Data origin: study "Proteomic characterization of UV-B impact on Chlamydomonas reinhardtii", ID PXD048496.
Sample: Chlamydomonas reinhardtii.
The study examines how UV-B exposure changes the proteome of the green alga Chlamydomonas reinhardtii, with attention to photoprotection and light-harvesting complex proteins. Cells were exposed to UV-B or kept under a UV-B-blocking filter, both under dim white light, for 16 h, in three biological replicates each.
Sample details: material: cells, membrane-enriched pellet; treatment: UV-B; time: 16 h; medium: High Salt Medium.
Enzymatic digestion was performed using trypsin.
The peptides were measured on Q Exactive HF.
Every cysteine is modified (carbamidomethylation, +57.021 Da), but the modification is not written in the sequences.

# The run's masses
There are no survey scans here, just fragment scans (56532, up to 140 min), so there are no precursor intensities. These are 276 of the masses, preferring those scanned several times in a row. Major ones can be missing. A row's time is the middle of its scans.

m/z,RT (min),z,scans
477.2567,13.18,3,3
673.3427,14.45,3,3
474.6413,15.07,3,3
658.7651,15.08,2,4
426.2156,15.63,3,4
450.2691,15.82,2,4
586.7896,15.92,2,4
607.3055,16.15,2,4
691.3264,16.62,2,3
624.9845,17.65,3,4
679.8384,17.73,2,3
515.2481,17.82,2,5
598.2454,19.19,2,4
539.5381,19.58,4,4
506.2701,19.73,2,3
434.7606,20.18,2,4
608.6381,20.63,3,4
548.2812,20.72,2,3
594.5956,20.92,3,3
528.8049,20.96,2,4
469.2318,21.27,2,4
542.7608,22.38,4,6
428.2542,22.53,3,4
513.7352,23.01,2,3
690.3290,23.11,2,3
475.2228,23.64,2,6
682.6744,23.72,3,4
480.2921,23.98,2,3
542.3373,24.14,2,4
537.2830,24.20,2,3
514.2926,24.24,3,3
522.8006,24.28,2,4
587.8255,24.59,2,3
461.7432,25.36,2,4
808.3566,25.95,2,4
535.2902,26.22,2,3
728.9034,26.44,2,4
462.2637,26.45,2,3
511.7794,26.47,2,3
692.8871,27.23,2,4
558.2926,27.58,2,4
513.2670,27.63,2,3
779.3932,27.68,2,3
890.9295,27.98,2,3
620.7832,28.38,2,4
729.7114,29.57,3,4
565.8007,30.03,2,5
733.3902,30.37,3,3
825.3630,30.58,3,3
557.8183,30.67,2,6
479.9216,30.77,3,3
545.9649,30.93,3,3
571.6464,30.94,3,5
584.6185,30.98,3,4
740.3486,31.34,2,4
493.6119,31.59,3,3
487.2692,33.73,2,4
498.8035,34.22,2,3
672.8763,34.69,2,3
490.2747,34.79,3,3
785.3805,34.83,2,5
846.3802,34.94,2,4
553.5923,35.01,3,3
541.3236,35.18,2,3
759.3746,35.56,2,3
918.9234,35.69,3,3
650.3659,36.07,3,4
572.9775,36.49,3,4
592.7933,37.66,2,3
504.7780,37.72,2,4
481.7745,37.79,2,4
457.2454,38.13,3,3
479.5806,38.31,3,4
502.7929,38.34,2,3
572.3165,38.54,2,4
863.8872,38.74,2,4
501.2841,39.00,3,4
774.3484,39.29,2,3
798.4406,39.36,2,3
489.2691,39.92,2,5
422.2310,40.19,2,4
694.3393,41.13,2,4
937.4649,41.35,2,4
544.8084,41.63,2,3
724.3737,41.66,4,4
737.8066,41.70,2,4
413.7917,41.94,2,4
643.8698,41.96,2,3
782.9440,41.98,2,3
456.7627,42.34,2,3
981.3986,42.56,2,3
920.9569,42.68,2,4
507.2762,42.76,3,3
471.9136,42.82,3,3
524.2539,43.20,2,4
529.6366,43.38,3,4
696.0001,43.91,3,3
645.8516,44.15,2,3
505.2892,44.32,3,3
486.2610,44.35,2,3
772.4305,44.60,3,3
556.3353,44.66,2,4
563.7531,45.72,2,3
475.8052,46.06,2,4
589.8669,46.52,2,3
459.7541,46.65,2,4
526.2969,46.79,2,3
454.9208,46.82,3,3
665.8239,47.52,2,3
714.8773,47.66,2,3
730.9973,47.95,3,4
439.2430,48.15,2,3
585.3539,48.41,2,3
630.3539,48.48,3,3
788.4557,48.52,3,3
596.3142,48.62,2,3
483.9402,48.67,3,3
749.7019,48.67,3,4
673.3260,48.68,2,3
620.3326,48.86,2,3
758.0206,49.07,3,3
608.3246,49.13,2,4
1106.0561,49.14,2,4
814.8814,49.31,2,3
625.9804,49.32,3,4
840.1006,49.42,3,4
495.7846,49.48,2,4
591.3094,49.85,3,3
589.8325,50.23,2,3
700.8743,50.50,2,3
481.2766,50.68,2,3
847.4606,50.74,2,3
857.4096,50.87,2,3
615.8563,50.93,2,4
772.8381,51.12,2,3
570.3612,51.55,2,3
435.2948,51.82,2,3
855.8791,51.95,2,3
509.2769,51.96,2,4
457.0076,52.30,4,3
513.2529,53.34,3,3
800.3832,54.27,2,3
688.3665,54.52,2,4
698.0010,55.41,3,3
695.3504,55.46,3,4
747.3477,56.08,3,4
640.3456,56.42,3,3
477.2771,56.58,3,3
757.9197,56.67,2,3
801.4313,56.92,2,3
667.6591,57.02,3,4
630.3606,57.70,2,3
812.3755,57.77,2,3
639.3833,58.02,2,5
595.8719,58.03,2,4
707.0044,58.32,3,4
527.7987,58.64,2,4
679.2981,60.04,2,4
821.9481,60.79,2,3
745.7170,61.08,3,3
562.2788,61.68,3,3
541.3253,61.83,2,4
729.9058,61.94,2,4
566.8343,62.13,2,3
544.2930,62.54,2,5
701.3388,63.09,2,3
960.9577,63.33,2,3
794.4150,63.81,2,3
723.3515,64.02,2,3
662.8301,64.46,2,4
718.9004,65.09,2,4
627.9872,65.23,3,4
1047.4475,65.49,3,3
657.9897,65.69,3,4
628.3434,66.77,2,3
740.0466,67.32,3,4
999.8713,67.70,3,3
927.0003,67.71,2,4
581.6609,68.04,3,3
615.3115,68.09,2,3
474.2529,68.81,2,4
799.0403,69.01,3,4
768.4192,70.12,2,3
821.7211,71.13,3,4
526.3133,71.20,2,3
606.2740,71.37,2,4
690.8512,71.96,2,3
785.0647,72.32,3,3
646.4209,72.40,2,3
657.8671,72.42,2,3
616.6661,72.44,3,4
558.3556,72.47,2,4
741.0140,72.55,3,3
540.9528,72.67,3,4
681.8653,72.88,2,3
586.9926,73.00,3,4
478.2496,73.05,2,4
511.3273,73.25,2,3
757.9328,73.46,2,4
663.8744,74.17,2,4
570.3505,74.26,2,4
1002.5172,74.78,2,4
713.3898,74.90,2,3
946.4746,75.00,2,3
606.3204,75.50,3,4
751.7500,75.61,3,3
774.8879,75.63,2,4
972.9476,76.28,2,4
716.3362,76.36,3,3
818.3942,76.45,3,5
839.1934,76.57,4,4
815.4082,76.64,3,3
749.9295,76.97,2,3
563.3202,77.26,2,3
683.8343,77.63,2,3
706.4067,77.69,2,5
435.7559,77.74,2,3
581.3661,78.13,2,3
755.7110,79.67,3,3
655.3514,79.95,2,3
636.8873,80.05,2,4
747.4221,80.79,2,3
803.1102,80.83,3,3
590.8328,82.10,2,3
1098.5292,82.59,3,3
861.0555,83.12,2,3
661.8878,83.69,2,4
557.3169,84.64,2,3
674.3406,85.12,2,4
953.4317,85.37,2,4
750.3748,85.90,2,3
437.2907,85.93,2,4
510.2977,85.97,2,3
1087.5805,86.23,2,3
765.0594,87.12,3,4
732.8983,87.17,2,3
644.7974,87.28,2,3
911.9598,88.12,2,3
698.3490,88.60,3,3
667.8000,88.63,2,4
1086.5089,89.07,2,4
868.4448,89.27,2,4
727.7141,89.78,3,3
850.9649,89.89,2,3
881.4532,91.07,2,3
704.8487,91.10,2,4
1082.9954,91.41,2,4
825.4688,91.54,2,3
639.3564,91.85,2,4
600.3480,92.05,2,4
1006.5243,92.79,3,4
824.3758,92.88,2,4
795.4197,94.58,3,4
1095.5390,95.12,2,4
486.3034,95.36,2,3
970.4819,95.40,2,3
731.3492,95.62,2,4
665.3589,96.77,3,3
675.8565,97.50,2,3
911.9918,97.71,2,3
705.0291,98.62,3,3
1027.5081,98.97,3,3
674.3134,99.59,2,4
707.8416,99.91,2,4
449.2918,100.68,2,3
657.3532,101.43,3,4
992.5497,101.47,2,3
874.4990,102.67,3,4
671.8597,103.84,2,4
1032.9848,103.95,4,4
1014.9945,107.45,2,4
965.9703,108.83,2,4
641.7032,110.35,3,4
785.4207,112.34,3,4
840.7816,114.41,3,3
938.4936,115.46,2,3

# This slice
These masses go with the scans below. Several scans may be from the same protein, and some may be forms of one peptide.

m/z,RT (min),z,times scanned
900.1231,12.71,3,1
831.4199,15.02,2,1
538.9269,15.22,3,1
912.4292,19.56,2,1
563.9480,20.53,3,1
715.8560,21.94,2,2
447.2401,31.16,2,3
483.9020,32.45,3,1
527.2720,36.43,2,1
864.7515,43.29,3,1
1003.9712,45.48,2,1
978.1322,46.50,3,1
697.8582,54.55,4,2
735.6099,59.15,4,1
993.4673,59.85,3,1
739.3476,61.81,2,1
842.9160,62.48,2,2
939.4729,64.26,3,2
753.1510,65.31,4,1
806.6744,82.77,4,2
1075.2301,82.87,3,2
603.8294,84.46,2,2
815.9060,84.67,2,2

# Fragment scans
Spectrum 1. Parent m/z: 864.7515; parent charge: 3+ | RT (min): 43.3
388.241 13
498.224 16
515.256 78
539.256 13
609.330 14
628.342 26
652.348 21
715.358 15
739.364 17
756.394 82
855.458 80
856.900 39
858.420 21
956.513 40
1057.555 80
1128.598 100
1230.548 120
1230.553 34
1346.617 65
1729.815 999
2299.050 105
Annotated peaks:
- 515.26: y5
- 628.34: y6 +L
- 756.39: y7 +Q
- 855.46: y8 +V
- 956.51: y9 +T
- 1057.56: y10 +T
- 1128.60: y11 +A
- 739.36: y14++ +DYA
- 715.36: b7
- 1230.55: b12
- 498.22: y5-NH3
Sequence: GSAELKEDDGIDYAATTVQLPGGER (0.90)
Protein: Oxygen-evolving enhancer protein 1, chloroplastic (PSBO, P12853)

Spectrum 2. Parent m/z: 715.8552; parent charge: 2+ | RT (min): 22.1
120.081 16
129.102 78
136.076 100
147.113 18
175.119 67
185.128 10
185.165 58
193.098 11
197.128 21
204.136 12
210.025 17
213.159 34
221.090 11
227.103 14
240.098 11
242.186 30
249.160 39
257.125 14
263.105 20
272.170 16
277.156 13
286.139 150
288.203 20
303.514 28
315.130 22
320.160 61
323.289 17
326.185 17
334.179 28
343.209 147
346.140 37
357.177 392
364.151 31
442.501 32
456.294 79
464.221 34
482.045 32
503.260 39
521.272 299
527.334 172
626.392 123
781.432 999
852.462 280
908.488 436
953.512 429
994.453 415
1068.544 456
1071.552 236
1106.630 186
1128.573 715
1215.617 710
Annotated peaks:
- 175.12: y1 +R
- 343.21: y3 +PA
- 456.29: y4 +L
- 527.33: y5 +A
- 626.39: y6 +V
- 908.49: y9 +D(-h2o)NA
- 1071.55: y10 +Y
- 1128.57: y11 +G
- 326.19: y3-NH3
- 136.08: immonium Y
Sequence: GGSTGYD(-h2o)NAVALPAR (0.85)
Protein: Oxygen-evolving enhancer protein 1, chloroplastic (PSBO, P12853)

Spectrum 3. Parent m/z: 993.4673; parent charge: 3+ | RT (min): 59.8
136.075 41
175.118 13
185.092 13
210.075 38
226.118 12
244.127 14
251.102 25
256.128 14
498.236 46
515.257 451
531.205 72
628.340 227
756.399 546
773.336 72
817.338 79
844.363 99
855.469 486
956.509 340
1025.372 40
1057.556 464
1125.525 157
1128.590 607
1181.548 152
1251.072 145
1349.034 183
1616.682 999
Annotated peaks: none
Sequence: none found

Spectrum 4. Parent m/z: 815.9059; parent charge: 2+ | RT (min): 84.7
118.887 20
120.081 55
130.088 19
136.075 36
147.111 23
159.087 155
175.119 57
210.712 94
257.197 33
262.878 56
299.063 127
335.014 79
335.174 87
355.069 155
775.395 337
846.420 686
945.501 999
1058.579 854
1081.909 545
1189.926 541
Annotated peaks:
- 175.12: y1 +R
- 775.40: y7
- 945.50: y9 +VA
- 1058.58: y10 +L
Sequence: GEEAWLVALDEVGSR (0.90)
Protein: RimM N-terminal domain-containing protein (CHLRE_03g191950v5, A0A2K3DYE1)

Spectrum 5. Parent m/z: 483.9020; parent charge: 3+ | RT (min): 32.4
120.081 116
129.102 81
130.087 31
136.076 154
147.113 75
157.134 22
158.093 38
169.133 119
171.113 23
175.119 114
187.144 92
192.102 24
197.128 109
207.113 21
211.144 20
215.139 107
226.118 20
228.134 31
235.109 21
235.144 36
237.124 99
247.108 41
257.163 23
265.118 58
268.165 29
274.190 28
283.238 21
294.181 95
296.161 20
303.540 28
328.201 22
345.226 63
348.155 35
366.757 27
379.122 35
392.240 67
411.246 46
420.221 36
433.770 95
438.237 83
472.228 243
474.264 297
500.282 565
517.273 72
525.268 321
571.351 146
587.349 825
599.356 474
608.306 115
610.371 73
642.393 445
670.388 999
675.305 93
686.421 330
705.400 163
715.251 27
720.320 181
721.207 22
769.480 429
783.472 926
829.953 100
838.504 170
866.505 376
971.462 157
Annotated peaks:
- 147.11: y1 +K
- 294.18: y2 +F
- 438.24: y4 +GS
- 525.27: y5 +S
- 971.46: y9
- 215.14: b2 +LT
- 129.10: y1-H2O
- 130.09: y1-NH3
- 420.22: y4-H2O
- 608.31: y6-CH4SO
- 197.13: b2-H2O
- 187.14: a2
- 120.08: immonium F
- 136.08: immonium Y
Sequence: LTYTLDAM(ox)SGSFK (0.90)
Protein: Oxygen-evolving enhancer protein 1, chloroplastic (PSBO, P12853)

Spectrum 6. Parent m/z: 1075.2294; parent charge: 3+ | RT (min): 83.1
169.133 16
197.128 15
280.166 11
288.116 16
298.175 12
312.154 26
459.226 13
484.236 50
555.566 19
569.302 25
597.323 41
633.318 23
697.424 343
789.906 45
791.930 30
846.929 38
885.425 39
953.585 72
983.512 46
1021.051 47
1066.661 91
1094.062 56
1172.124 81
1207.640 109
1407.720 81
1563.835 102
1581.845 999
Annotated peaks:
- 697.42: y6
- 953.59: y9 +GAK
- 1066.66: y10 +L
- 1581.85: y15
- 312.15: b3 +VDP
- 569.30: b6 +VTG
- 1563.84: y15-H2O
- 846.93: y16-NH3++
- 169.13: internal-PV-CO
- 197.13: internal-PV
- 280.17: internal-PVT-H2O
- 288.12: internal-TGE
- 298.18: internal-PVT
- 484.24: internal-PVTGE
- 597.32: internal-PVTGEI
Sequence: VDPVTGEIAGVFESIQPSDTDLGAKPPKDIK (0.60)
Protein: Oxygen-evolving enhancer protein 1, chloroplastic (PSBO, P12853), if the peptide is right

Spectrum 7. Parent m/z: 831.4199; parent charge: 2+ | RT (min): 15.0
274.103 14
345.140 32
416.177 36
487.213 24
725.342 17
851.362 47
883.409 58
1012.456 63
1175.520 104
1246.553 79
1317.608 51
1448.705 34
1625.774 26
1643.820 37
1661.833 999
Annotated peaks:
- 1448.71: y15
- 851.36: b9
- 1661.83: p
Sequence: GRGGSTGYDNAVALPAR (0.60)
Protein: Oxygen-evolving enhancer protein 1, chloroplastic (PSBO, P12853), if the peptide is right

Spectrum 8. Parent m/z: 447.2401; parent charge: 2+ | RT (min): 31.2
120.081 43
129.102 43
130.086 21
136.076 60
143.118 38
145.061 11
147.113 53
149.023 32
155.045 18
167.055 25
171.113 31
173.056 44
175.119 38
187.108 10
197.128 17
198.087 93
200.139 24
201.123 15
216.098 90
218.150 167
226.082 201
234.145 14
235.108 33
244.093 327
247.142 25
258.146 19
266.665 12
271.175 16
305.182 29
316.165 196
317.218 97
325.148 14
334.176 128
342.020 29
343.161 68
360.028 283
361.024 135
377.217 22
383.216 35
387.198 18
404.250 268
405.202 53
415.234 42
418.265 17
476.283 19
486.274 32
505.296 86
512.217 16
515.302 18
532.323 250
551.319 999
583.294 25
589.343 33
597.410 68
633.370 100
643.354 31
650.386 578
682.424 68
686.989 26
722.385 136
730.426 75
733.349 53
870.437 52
Annotated peaks:
- 147.11: y1 +K
- 218.15: y2 +A
- 317.22: y3 +V
- 404.25: y4 +S
- 551.32: y5 +F
- 650.39: y6 +V
- 173.06: b2 +(fo)-GS
- 244.09: b3 +A
- 343.16: b4 +V
- 129.10: y1-H2O
- 130.09: y1-NH3
- 200.14: y2-H2O
- 201.12: y2-NH3
- 155.05: b2-H2O
- 226.08: b3-H2O
- 325.15: b4-H2O
- 145.06: a2
- 216.10: a3
- 143.12: internal-AV-CO
- 171.11: internal-AV
- 187.11: internal-SV
- 235.11: internal-FS
- 247.14: internal-VF
- 258.15: internal-SAV
- 316.17: internal-VFS-H2O
- 334.18: internal-VFS
- 120.08: immonium F
Sequence: (fo)-GSAVFSVAK (0.85)
Protein: Oxygen-evolving enhancer protein 1, chloroplastic (PSBO, P12853)

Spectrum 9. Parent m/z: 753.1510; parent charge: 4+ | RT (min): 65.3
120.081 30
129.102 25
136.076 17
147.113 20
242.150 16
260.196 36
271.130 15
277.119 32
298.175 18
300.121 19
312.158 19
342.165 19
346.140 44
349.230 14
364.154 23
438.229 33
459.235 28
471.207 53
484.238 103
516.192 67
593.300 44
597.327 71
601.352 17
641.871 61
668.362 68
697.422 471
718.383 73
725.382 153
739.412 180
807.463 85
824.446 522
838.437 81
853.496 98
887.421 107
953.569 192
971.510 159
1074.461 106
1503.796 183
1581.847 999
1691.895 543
Annotated peaks:
- 147.11: y1 +K
- 260.20: y2 +I
- 697.42: y6
- 953.57: y9 +GAK
- 641.87: y12++ +TDL
- 1581.85: y15 +PSD
- 298.18: b3 +PVT
- 484.24: b5 +GE
- 597.33: b6 +I
- 668.36: b7 +A
- 725.38: b8 +G
- 824.45: b9 +V
- 971.51: b10 +F
- 129.10: y1-H2O
- 1691.90: y16-H2O
- 242.15: internal-IQ
- 277.12: internal-FE
- 300.12: internal-PSD
- 516.19: internal-PSDTD
- 120.08: immonium F
Sequence: PVTGEIAGVFESIQPSDTDLGAKPPKDIK (0.90)
Protein: Oxygen-evolving enhancer protein 1, chloroplastic (PSBO, P12853)

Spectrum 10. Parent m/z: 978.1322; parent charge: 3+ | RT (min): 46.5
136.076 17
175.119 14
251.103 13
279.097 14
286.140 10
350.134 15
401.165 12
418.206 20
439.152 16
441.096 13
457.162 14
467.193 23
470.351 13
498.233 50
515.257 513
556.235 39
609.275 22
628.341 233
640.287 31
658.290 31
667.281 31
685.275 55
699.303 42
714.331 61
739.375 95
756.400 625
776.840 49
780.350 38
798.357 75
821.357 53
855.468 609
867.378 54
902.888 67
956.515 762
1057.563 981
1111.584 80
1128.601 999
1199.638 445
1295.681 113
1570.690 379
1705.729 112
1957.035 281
Relative to scan 1, the neutral mass is about 340.14 Da heavier. The peaks in common include that scan's y5, y6, y7, y8, y9, y10 and y11. Shifted by that mass: that scan's b12 to 1570.69 (b16 here).
Annotated peaks:
- 175.12: y1 +R
- 418.21: y4 +GGE
- 515.26: y5 +P
- 628.34: y6 +L
- 756.40: y7 +Q
- 855.47: y8 +V
- 956.52: y9 +T
- 1057.56: y10 +T
- 1128.60: y11 +A
- 1199.64: y12 +A
- 556.24: b7
- 685.28: b8 +E
- 798.36: b9 +L
- 1570.69: b16
- 867.38: b17++ +Y
- 902.89: b18++ +A
- 498.23: y5-NH3
- 467.19: b6-H2O
- 780.35: b9-H2O
- 776.84: b16-H2O++
- 251.10: internal-DY-CO
- 279.10: internal-DY
- 286.14: internal-DGI
- 350.13: internal-DYA
- 401.17: internal-DDGI
- 136.08: immonium Y
Sequence: VGSD(-h2o)GSAELKEDDGIDYAATTVQLPGGER (0.50) / VGS(-h2o)DGSAELKEDDGIDYAATTVQLPGGER (0.15) / VGSDGS(-h2o)AELKEDDGIDYAATTVQLPGGER (0.15)
Protein: Oxygen-evolving enhancer protein 1, chloroplastic (PSBO, P12853), if the peptide is right

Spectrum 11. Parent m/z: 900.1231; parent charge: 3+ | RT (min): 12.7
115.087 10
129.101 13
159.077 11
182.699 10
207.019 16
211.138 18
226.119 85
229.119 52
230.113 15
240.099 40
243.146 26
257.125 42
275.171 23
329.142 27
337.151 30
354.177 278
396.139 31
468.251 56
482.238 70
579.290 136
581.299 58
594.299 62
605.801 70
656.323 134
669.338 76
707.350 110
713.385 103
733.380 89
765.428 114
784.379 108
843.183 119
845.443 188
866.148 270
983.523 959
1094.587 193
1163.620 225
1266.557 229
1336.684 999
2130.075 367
Annotated peaks:
- 275.17: y2 +QK
- 983.52: y8
- 1336.68: y11 +PQQ
- 845.44: y14++ +PQQ
- 229.12: b2 +VE
- 656.32: b6
- 784.38: b7 +Q
- 129.10: y1-H2O
- 226.12: internal-QP
- 257.13: internal-QQ
- 329.14: internal-AEQ
- 354.18: internal-QQP
- 482.24: internal-QQPQ
- 579.29: internal-PQPQQ
- 581.30: internal-PQQQV
- 707.35: internal-PQQPQQ
Sequence: VEVAEQQPQPQQPQQPQQQVQQK (0.90)
Protein: FAD-binding domain-containing protein (CHLRE_02g096250v5, A0A2K3E1Z1)

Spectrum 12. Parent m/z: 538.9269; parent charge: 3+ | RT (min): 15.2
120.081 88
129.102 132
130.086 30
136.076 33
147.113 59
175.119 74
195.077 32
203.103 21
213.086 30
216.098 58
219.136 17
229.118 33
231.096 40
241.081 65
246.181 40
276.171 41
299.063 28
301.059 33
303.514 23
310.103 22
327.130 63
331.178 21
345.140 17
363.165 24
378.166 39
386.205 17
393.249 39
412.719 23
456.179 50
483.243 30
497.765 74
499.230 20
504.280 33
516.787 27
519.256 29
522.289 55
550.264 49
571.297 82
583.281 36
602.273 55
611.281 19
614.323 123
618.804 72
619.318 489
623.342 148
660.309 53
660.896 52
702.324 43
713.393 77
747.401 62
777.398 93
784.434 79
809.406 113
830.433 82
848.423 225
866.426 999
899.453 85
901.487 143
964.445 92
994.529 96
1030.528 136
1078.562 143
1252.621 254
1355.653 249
Annotated peaks:
- 147.11: y1 +K
- 246.18: y2 +V
- 393.25: y3 +F
- 522.29: y4 +E
- 623.34: y5 +T
- 809.41: y7 +GE
- 866.43: y8 +G
- 994.53: y9 +K
- 497.77: y9++
- 571.30: y10++ +F
- 129.10: y1-H2O
- 130.09: y1-NH3
- 504.28: y4-H2O
- 848.42: y8-H2O
- 1252.62: y11-NH3
- 241.08: b2-H2O
- 456.18: b4-H2O
- 231.10: a2
- 216.10: internal-SQ
- 276.17: internal-FK
- 327.13: internal-ESQ-H2O
- 345.14: internal-ESQ
- 363.17: internal-SQF
- 378.17: internal-TEF
- 120.08: immonium F
Sequence: EESQFKGGETEFVK (0.99)
Protein: Oxygen-evolving enhancer protein 1, chloroplastic (PSBO, P12853)

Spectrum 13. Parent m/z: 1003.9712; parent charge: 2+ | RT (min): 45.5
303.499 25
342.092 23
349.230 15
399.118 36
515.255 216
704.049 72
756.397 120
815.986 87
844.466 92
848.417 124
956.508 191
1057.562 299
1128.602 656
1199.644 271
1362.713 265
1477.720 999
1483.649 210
Compared with scan 1, the neutral mass is about 585.30 Da lighter. Recurring here: that scan's y5, y7, y9, y10 and y11.
Annotated peaks:
- 515.26: y5
- 756.40: y7 +QL
- 956.51: y9 +TV
- 1057.56: y10 +T
- 1128.60: y11 +A
- 1199.64: y12 +A
- 1362.71: y13 +Y
- 1477.72: y14 +D
- 342.09: b3-H2O
- 399.12: b4-H2O
Sequence: EDDGIDYAATTVQLPGGER (0.90)
Protein: Oxygen-evolving enhancer protein 1, chloroplastic (PSBO, P12853)

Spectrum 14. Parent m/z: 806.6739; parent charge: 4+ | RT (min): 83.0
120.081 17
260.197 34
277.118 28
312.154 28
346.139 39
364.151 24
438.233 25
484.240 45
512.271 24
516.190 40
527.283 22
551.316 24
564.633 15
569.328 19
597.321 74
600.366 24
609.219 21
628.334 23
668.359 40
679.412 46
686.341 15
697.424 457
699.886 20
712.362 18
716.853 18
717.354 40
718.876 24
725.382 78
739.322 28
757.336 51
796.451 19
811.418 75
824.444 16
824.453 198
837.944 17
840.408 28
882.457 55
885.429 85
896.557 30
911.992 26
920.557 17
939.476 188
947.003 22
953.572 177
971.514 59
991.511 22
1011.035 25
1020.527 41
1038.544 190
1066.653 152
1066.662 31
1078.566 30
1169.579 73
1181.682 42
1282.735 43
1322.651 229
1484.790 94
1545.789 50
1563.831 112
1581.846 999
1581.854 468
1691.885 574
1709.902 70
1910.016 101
Compared with scan 9, this peptide measures about 214.09 Da heavier. Shared peaks include scan 9's y2, y6, y9 and y15. Moved by the same mass: that scan's b3 to 512.27 (b5 here), b6 to 811.42 (b8 here), b7 to 882.46 (b9 here), b8 to 939.48 (b10 here), b9 to 1038.54 (b11 here).
Annotated peaks:
- 260.20: y2 +IK
- 600.37: y5 +PKD
- 697.42: y6 +P
- 896.56: y8 +AK
- 953.57: y9 +G
- 1066.66: y10 +L
- 1181.68: y11 +D
- 1282.74: y12 +T
- 1484.79: y14 +SD
- 1581.85: y15 +P
- 1709.90: y16 +Q
- 911.99: y17++ +I
- 1910.02: y18 +S
- 971.51: y28+++
- 312.15: b3 +VDP
- 512.27: b5 +VT
- 811.42: b8 +GEI
- 882.46: b9 +A
- 939.48: b10 +G
- 1038.54: b11 +V
- 679.41: y6-H2O
- 1563.83: y15-H2O
- 1691.89: y16-H2O
- 947.00: y18-NH3++
- 1011.04: y19-H2O++
- 1020.53: b11-H2O
- 277.12: internal-FE
- 346.14: internal-FES-H2O
- 364.15: internal-FES
- 438.23: internal-PPKD
- 484.24: internal-PVTGE
- 516.19: internal-PSDTD
- 551.32: internal-PPKDI
- 597.32: internal-PVTGEI
- 120.08: immonium F
Sequence: VDPVTGEIAGVFESIQPSDTDLGAKPPKDIK (0.99)
Protein: Oxygen-evolving enhancer protein 1, chloroplastic (PSBO, P12853)

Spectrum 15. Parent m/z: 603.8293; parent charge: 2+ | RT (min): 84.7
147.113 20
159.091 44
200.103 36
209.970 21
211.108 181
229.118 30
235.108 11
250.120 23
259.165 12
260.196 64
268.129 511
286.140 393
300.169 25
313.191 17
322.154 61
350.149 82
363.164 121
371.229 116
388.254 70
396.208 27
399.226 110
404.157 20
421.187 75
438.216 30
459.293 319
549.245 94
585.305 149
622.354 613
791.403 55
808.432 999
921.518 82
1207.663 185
Annotated peaks:
- 147.11: y1 +K
- 260.20: y2 +L
- 388.25: y3 +Q
- 459.29: y4 +A
- 622.35: y5 +Y
- 808.43: y6 +W
- 921.52: y7 +L
- 229.12: b2 +(fo)-VT
- 286.14: b3 +G
- 399.23: b4 +L
- 585.31: b5 +W
- 371.23: y3-NH3
- 791.40: y6-NH3
- 396.21: y6-NH3++
- 211.11: b2-H2O
- 268.13: b3-H2O
- 200.10: internal-AQ
- 235.11: internal-YA
- 300.17: internal-LW
- 322.15: internal-WY-CO
- 350.15: internal-WY
- 363.16: internal-YAQ
- 421.19: internal-WYA
- 549.25: internal-WYAQ
- 159.09: immonium W
Sequence: (fo)-VTGLWYAQLK (0.90)
Protein: Oxygen-evolving enhancer protein 1, chloroplastic (PSBO, P12853)

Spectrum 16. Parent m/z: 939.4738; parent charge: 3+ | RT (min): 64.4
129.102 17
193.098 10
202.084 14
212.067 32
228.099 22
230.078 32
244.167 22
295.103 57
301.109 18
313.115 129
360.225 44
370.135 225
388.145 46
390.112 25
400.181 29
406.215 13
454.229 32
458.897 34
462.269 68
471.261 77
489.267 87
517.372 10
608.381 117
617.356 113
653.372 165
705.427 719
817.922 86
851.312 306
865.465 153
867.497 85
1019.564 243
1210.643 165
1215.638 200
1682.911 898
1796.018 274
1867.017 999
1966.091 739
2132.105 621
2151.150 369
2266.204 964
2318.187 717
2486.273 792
Annotated peaks:
- 360.23: y3 +NVK
- 489.27: y4 +E
- 617.36: y5 +K
- 1682.91: y15
- 1796.02: y16 +L
- 1867.02: y17 +A
- 1966.09: y18 +V
- 2151.15: y20 +NA
- 2266.20: y21 +D
- 2486.27: y23 +GY
- 230.08: b3 +(fo)-GGS
- 388.15: b5 +TG
- 851.31: b9
- 129.10: y1-H2O
- 471.26: y4-H2O
- 212.07: b3-H2O
- 313.12: b4-H2O
- 370.14: b5-H2O
- 202.08: a3
- 400.18: internal-DNAV
Sequence: (fo)-GGSTGYDNAVALPARADAEELLKENVK (0.35)
Protein: Oxygen-evolving enhancer protein 1, chloroplastic (PSBO, P12853), if the peptide is right

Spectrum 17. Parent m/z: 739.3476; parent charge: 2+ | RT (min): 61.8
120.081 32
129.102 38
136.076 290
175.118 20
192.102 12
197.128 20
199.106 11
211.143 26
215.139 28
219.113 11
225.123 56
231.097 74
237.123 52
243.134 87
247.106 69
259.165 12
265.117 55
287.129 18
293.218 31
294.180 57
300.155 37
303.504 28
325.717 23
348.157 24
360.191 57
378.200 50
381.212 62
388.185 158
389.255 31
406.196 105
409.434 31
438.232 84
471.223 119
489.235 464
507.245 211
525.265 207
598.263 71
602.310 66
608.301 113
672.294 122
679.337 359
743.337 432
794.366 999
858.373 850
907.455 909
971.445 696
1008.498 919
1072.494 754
Against scan 5, this peptide measures about 28.00 Da heavier. The peaks in common include scan 5's y2, y4, y5 and y9. Shifted by that mass: that scan's b2 to 243.13.
Annotated peaks:
- 294.18: y2 +FK
- 381.21: y3 +S
- 438.23: y4 +G
- 525.27: y5 +S
- 672.29: y6 +M(ox)
- 743.34: y7 +A
- 858.37: y8 +D
- 971.45: y9 +L
- 1072.49: y10 +T
- 243.13: b2 +(fo)-LT
- 406.20: b3 +Y
- 507.25: b4 +T
- 129.10: y1-H2O
- 608.30: y6-CH4SO
- 679.34: y7-CH4SO
- 794.37: y8-CH4SO
- 907.46: y9-CH4SO
- 1008.50: y10-CH4SO
- 225.12: b2-H2O
- 388.19: b3-H2O
- 489.24: b4-H2O
- 602.31: b5-H2O
- 215.14: a2
- 378.20: a3
- 237.12: internal-TY-CO
- 247.11: internal-TY-H2O
- 265.12: internal-TY
- 300.16: internal-LDA
- 120.08: immonium F
- 136.08: immonium Y
Sequence: (fo)-LTYTLDAM(ox)SGSFK (0.90)
Protein: Oxygen-evolving enhancer protein 1, chloroplastic (PSBO, P12853)

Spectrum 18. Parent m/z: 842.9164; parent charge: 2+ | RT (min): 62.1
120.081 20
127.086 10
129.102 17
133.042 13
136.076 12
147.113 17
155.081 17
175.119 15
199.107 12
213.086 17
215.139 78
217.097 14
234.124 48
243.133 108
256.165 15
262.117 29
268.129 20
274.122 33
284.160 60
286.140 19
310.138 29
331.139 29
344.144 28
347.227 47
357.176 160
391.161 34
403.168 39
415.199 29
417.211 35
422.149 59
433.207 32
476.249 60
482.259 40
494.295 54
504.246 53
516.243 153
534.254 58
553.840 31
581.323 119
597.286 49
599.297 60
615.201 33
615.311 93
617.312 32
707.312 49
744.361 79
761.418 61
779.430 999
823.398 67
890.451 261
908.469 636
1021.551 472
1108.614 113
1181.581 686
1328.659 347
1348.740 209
Annotated peaks:
- 147.11: y1 +K
- 347.23: y3 +TV
- 494.30: y4 +F
- 581.32: y5 +S
- 779.43: y7 +PT
- 908.47: y8 +E
- 1021.55: y9 +I
- 1181.58: y10 +C
- 1328.66: y11 +F
- 243.13: b2 +LE
- 357.18: b3 +N
- 504.25: b4 +F
- 129.10: y1-H2O
- 761.42: y7-H2O
- 890.45: y8-H2O
- 215.14: a2
- 476.25: a4
- 199.11: internal-PT
- 234.12: internal-NF-CO
- 262.12: internal-NF
- 268.13: internal-PTS-H2O
- 274.12: internal-CI
- 286.14: internal-PTS
- 391.16: internal-ENF
- 422.15: internal-NFC
- 433.21: internal-PTSF
- 534.25: internal-PTSFT
- 120.08: immonium F
- 133.04: immonium C(cam)
Sequence: LENFCIEPTSFTVK (0.99)
Protein: Oxygen-evolving enhancer protein 1, chloroplastic (PSBO, P12853)

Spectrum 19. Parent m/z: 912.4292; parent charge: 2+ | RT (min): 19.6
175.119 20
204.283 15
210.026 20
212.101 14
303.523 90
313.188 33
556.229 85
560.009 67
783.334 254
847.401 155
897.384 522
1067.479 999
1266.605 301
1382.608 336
Annotated peaks:
- 175.12: y1 +R
- 783.33: y7
- 897.38: y8 +N
- 1067.48: y10 +GI
- 1382.61: y13 +SDI
- 313.19: b3 +AIQ
- 212.10: internal-NP
Sequence: AIQESDIGINPNND(-h2o)GER (0.30) / AIQESDIGINPNNDGE(-h2o)R (0.05)
Protein: Ribosome-recycling factor, chloroplastic (CHLRE_03g156050v5, A0A2K3DW10), if the peptide is right

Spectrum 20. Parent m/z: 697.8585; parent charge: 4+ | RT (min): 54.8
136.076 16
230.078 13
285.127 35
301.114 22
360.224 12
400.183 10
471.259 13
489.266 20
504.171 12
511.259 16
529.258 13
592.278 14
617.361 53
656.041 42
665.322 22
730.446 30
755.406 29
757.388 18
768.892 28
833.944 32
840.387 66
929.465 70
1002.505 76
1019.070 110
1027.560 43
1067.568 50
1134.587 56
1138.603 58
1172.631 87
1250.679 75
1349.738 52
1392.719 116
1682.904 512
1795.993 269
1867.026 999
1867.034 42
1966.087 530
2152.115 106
Annotated peaks:
- 360.22: y3 +NVK
- 489.27: y4 +E
- 617.36: y5 +K
- 730.45: y6 +L
- 1682.90: y15
- 1795.99: y16 +L
- 1867.03: y17 +A
- 1966.09: y18 +V
- 656.04: y18+++
- 1019.07: y19++ +A
- 471.26: y4-H2O
- 1067.57: y20-NH3++
- 230.08: internal-DN
- 301.11: internal-DNA
- 400.18: internal-DNAV
- 511.26: internal-PARAD
- 136.08: immonium Y
Sequence: GGSTGYDNAVALPARADAEELLKENVK (0.90)
Protein: Oxygen-evolving enhancer protein 1, chloroplastic (PSBO, P12853)

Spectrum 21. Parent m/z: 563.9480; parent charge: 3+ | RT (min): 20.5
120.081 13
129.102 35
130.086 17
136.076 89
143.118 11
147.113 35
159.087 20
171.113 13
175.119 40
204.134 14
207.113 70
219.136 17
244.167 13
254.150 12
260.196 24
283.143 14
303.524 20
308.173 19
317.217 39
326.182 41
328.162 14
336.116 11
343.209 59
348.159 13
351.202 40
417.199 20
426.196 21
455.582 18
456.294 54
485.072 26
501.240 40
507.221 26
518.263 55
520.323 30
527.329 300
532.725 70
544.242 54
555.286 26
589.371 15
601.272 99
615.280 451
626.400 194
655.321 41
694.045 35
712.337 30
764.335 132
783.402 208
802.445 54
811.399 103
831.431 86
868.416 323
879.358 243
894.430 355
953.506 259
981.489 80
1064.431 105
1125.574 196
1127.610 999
Against scan 2, the neutral mass is about 259.13 Da heavier. The peaks in common include scan 2's y1, y3, y4, y5 and y6.
Annotated peaks:
- 175.12: y1 +R
- 343.21: y3 +PA
- 456.29: y4 +L
- 527.33: y5 +A
- 626.40: y6 +V
- 544.24: b6
- 601.27: b7 +G
- 764.34: b8 +Y
- 879.36: b9 +D
- 1064.43: b11 +NA
- 532.73: b11++
- 326.18: y3-NH3
- 136.08: immonium Y
Sequence: (fo)-GRGGSTGYDNAVALPAR (0.55) / GRGGST(fo)GYDNAVALPAR (0.05) / GRGGS(fo)TGYDNAVALPAR (0.05)
Protein: Oxygen-evolving enhancer protein 1, chloroplastic (PSBO, P12853), if the peptide is right

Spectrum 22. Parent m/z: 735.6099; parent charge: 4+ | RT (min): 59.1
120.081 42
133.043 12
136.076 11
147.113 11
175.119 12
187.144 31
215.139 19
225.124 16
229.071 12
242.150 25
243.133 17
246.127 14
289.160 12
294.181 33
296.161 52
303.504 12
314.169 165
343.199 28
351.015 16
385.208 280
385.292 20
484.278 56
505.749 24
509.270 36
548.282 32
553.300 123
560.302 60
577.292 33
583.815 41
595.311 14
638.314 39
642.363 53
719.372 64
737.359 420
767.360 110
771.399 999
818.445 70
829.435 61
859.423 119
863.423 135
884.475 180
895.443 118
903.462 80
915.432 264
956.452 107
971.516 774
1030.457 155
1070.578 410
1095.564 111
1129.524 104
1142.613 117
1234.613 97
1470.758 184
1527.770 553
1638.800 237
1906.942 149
Annotated peaks:
- 147.11: y1 +K
- 294.18: y2 +F
- 509.27: y4 +SQ
- 638.31: y5 +E
- 767.36: y6 +E
- 895.44: y7 +K
- 1095.56: y9 +TV
- 548.28: y9++
- 1527.77: y13
- 863.42: b8
- 505.75: b9++ +F
- 1638.80: y14-H2O
- 956.45: y16-H2O++
- 120.08: immonium F
- 133.04: immonium C(cam)
- 136.08: immonium Y
Sequence: AGSYKLENFCIEPTSFTVKEESQFK (0.90)
Protein: Oxygen-evolving enhancer protein 1, chloroplastic (PSBO, P12853)

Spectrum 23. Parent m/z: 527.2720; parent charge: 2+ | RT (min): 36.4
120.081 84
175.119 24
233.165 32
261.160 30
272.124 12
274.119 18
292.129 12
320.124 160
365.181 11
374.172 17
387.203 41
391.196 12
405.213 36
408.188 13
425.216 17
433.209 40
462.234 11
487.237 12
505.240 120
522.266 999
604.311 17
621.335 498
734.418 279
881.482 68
Annotated peaks:
- 175.12: y1 +R
- 425.22: y3 +SY
- 522.27: y4 +P
- 621.34: y5 +V
- 734.42: y6 +L
- 881.48: y7 +F
- 320.12: b3 +GDF
- 433.21: b4 +L
- 408.19: y3-NH3
- 505.24: y4-NH3
- 604.31: y5-NH3
- 292.13: a3
- 405.21: a4
- 233.17: internal-FL-CO
- 261.16: internal-FL
- 120.08: immonium F
Sequence: GDFLVPSYR (0.99)
Protein: Oxygen-evolving enhancer protein 1, chloroplastic (PSBO, P12853)

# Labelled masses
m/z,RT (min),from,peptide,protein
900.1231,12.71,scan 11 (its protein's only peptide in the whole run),VEVAEQQPQPQQPQQPQQQVQQK,FAD-binding domain-containing protein (A0A2K3E1Z1) (rests on one peptide)
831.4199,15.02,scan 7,GRGGSTGYDNAVALPAR (uncertain),"PSBO, if the peptide is right"
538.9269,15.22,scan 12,EESQFKGGETEFVK,PSBO
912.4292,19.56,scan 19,AIQESDIGINPNND(-h2o)GER (only a guess),"Ribosome-recycling factor, chloroplastic (A0A2K3DW10), if the peptide is right"
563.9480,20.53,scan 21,(fo)-GRGGSTGYDNAVALPAR (uncertain),"PSBO, if the peptide is right"
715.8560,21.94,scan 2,GGSTGYD(-h2o)NAVALPAR,PSBO
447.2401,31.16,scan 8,(fo)-GSAVFSVAK,PSBO
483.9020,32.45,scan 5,LTYTLDAM(ox)SGSFK,PSBO
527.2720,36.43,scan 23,GDFLVPSYR,PSBO
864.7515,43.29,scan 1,GSAELKEDDGIDYAATTVQLPGGER,PSBO
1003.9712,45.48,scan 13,EDDGIDYAATTVQLPGGER,PSBO
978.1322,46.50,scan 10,VGSD(-h2o)GSAELKEDDGIDYAATTVQLPGGER (uncertain),"PSBO, if the peptide is right"
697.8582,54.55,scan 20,GGSTGYDNAVALPARADAEELLKENVK,PSBO
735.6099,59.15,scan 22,AGSYKLENFCIEPTSFTVKEESQFK,PSBO
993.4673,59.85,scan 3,unknown,-
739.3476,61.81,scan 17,(fo)-LTYTLDAM(ox)SGSFK,PSBO
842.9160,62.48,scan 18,LENFCIEPTSFTVK,PSBO
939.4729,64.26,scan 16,(fo)-GGSTGYDNAVALPARADAEELLKENVK (only a guess),"PSBO, if the peptide is right"
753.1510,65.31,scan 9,PVTGEIAGVFESIQPSDTDLGAKPPKDIK,PSBO
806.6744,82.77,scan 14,VDPVTGEIAGVFESIQPSDTDLGAKPPKDIK,PSBO
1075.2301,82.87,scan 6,VDPVTGEIAGVFESIQPSDTDLGAKPPKDIK (uncertain),"PSBO, if the peptide is right"
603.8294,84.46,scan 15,(fo)-VTGLWYAQLK,PSBO
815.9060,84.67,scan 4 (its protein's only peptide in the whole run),GEEAWLVALDEVGSR,RimM N-terminal domain-containing protein (A0A2K3DYE1) (rests on one peptide)

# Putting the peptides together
- Scans 1, 2, 5, 8, 9, 12, 13, 14, 15, 17, 18, 20, 22 and 23: 13 peptides of Oxygen-evolving enhancer protein 1, chloroplastic (PSBO, P12853). These scans cover residues 89-121, 128-140, 145-169, 190-198, 209-235 and 242-291 of its 291 residues. Scans 6, 7, 10, 16 and 21 may belong here too.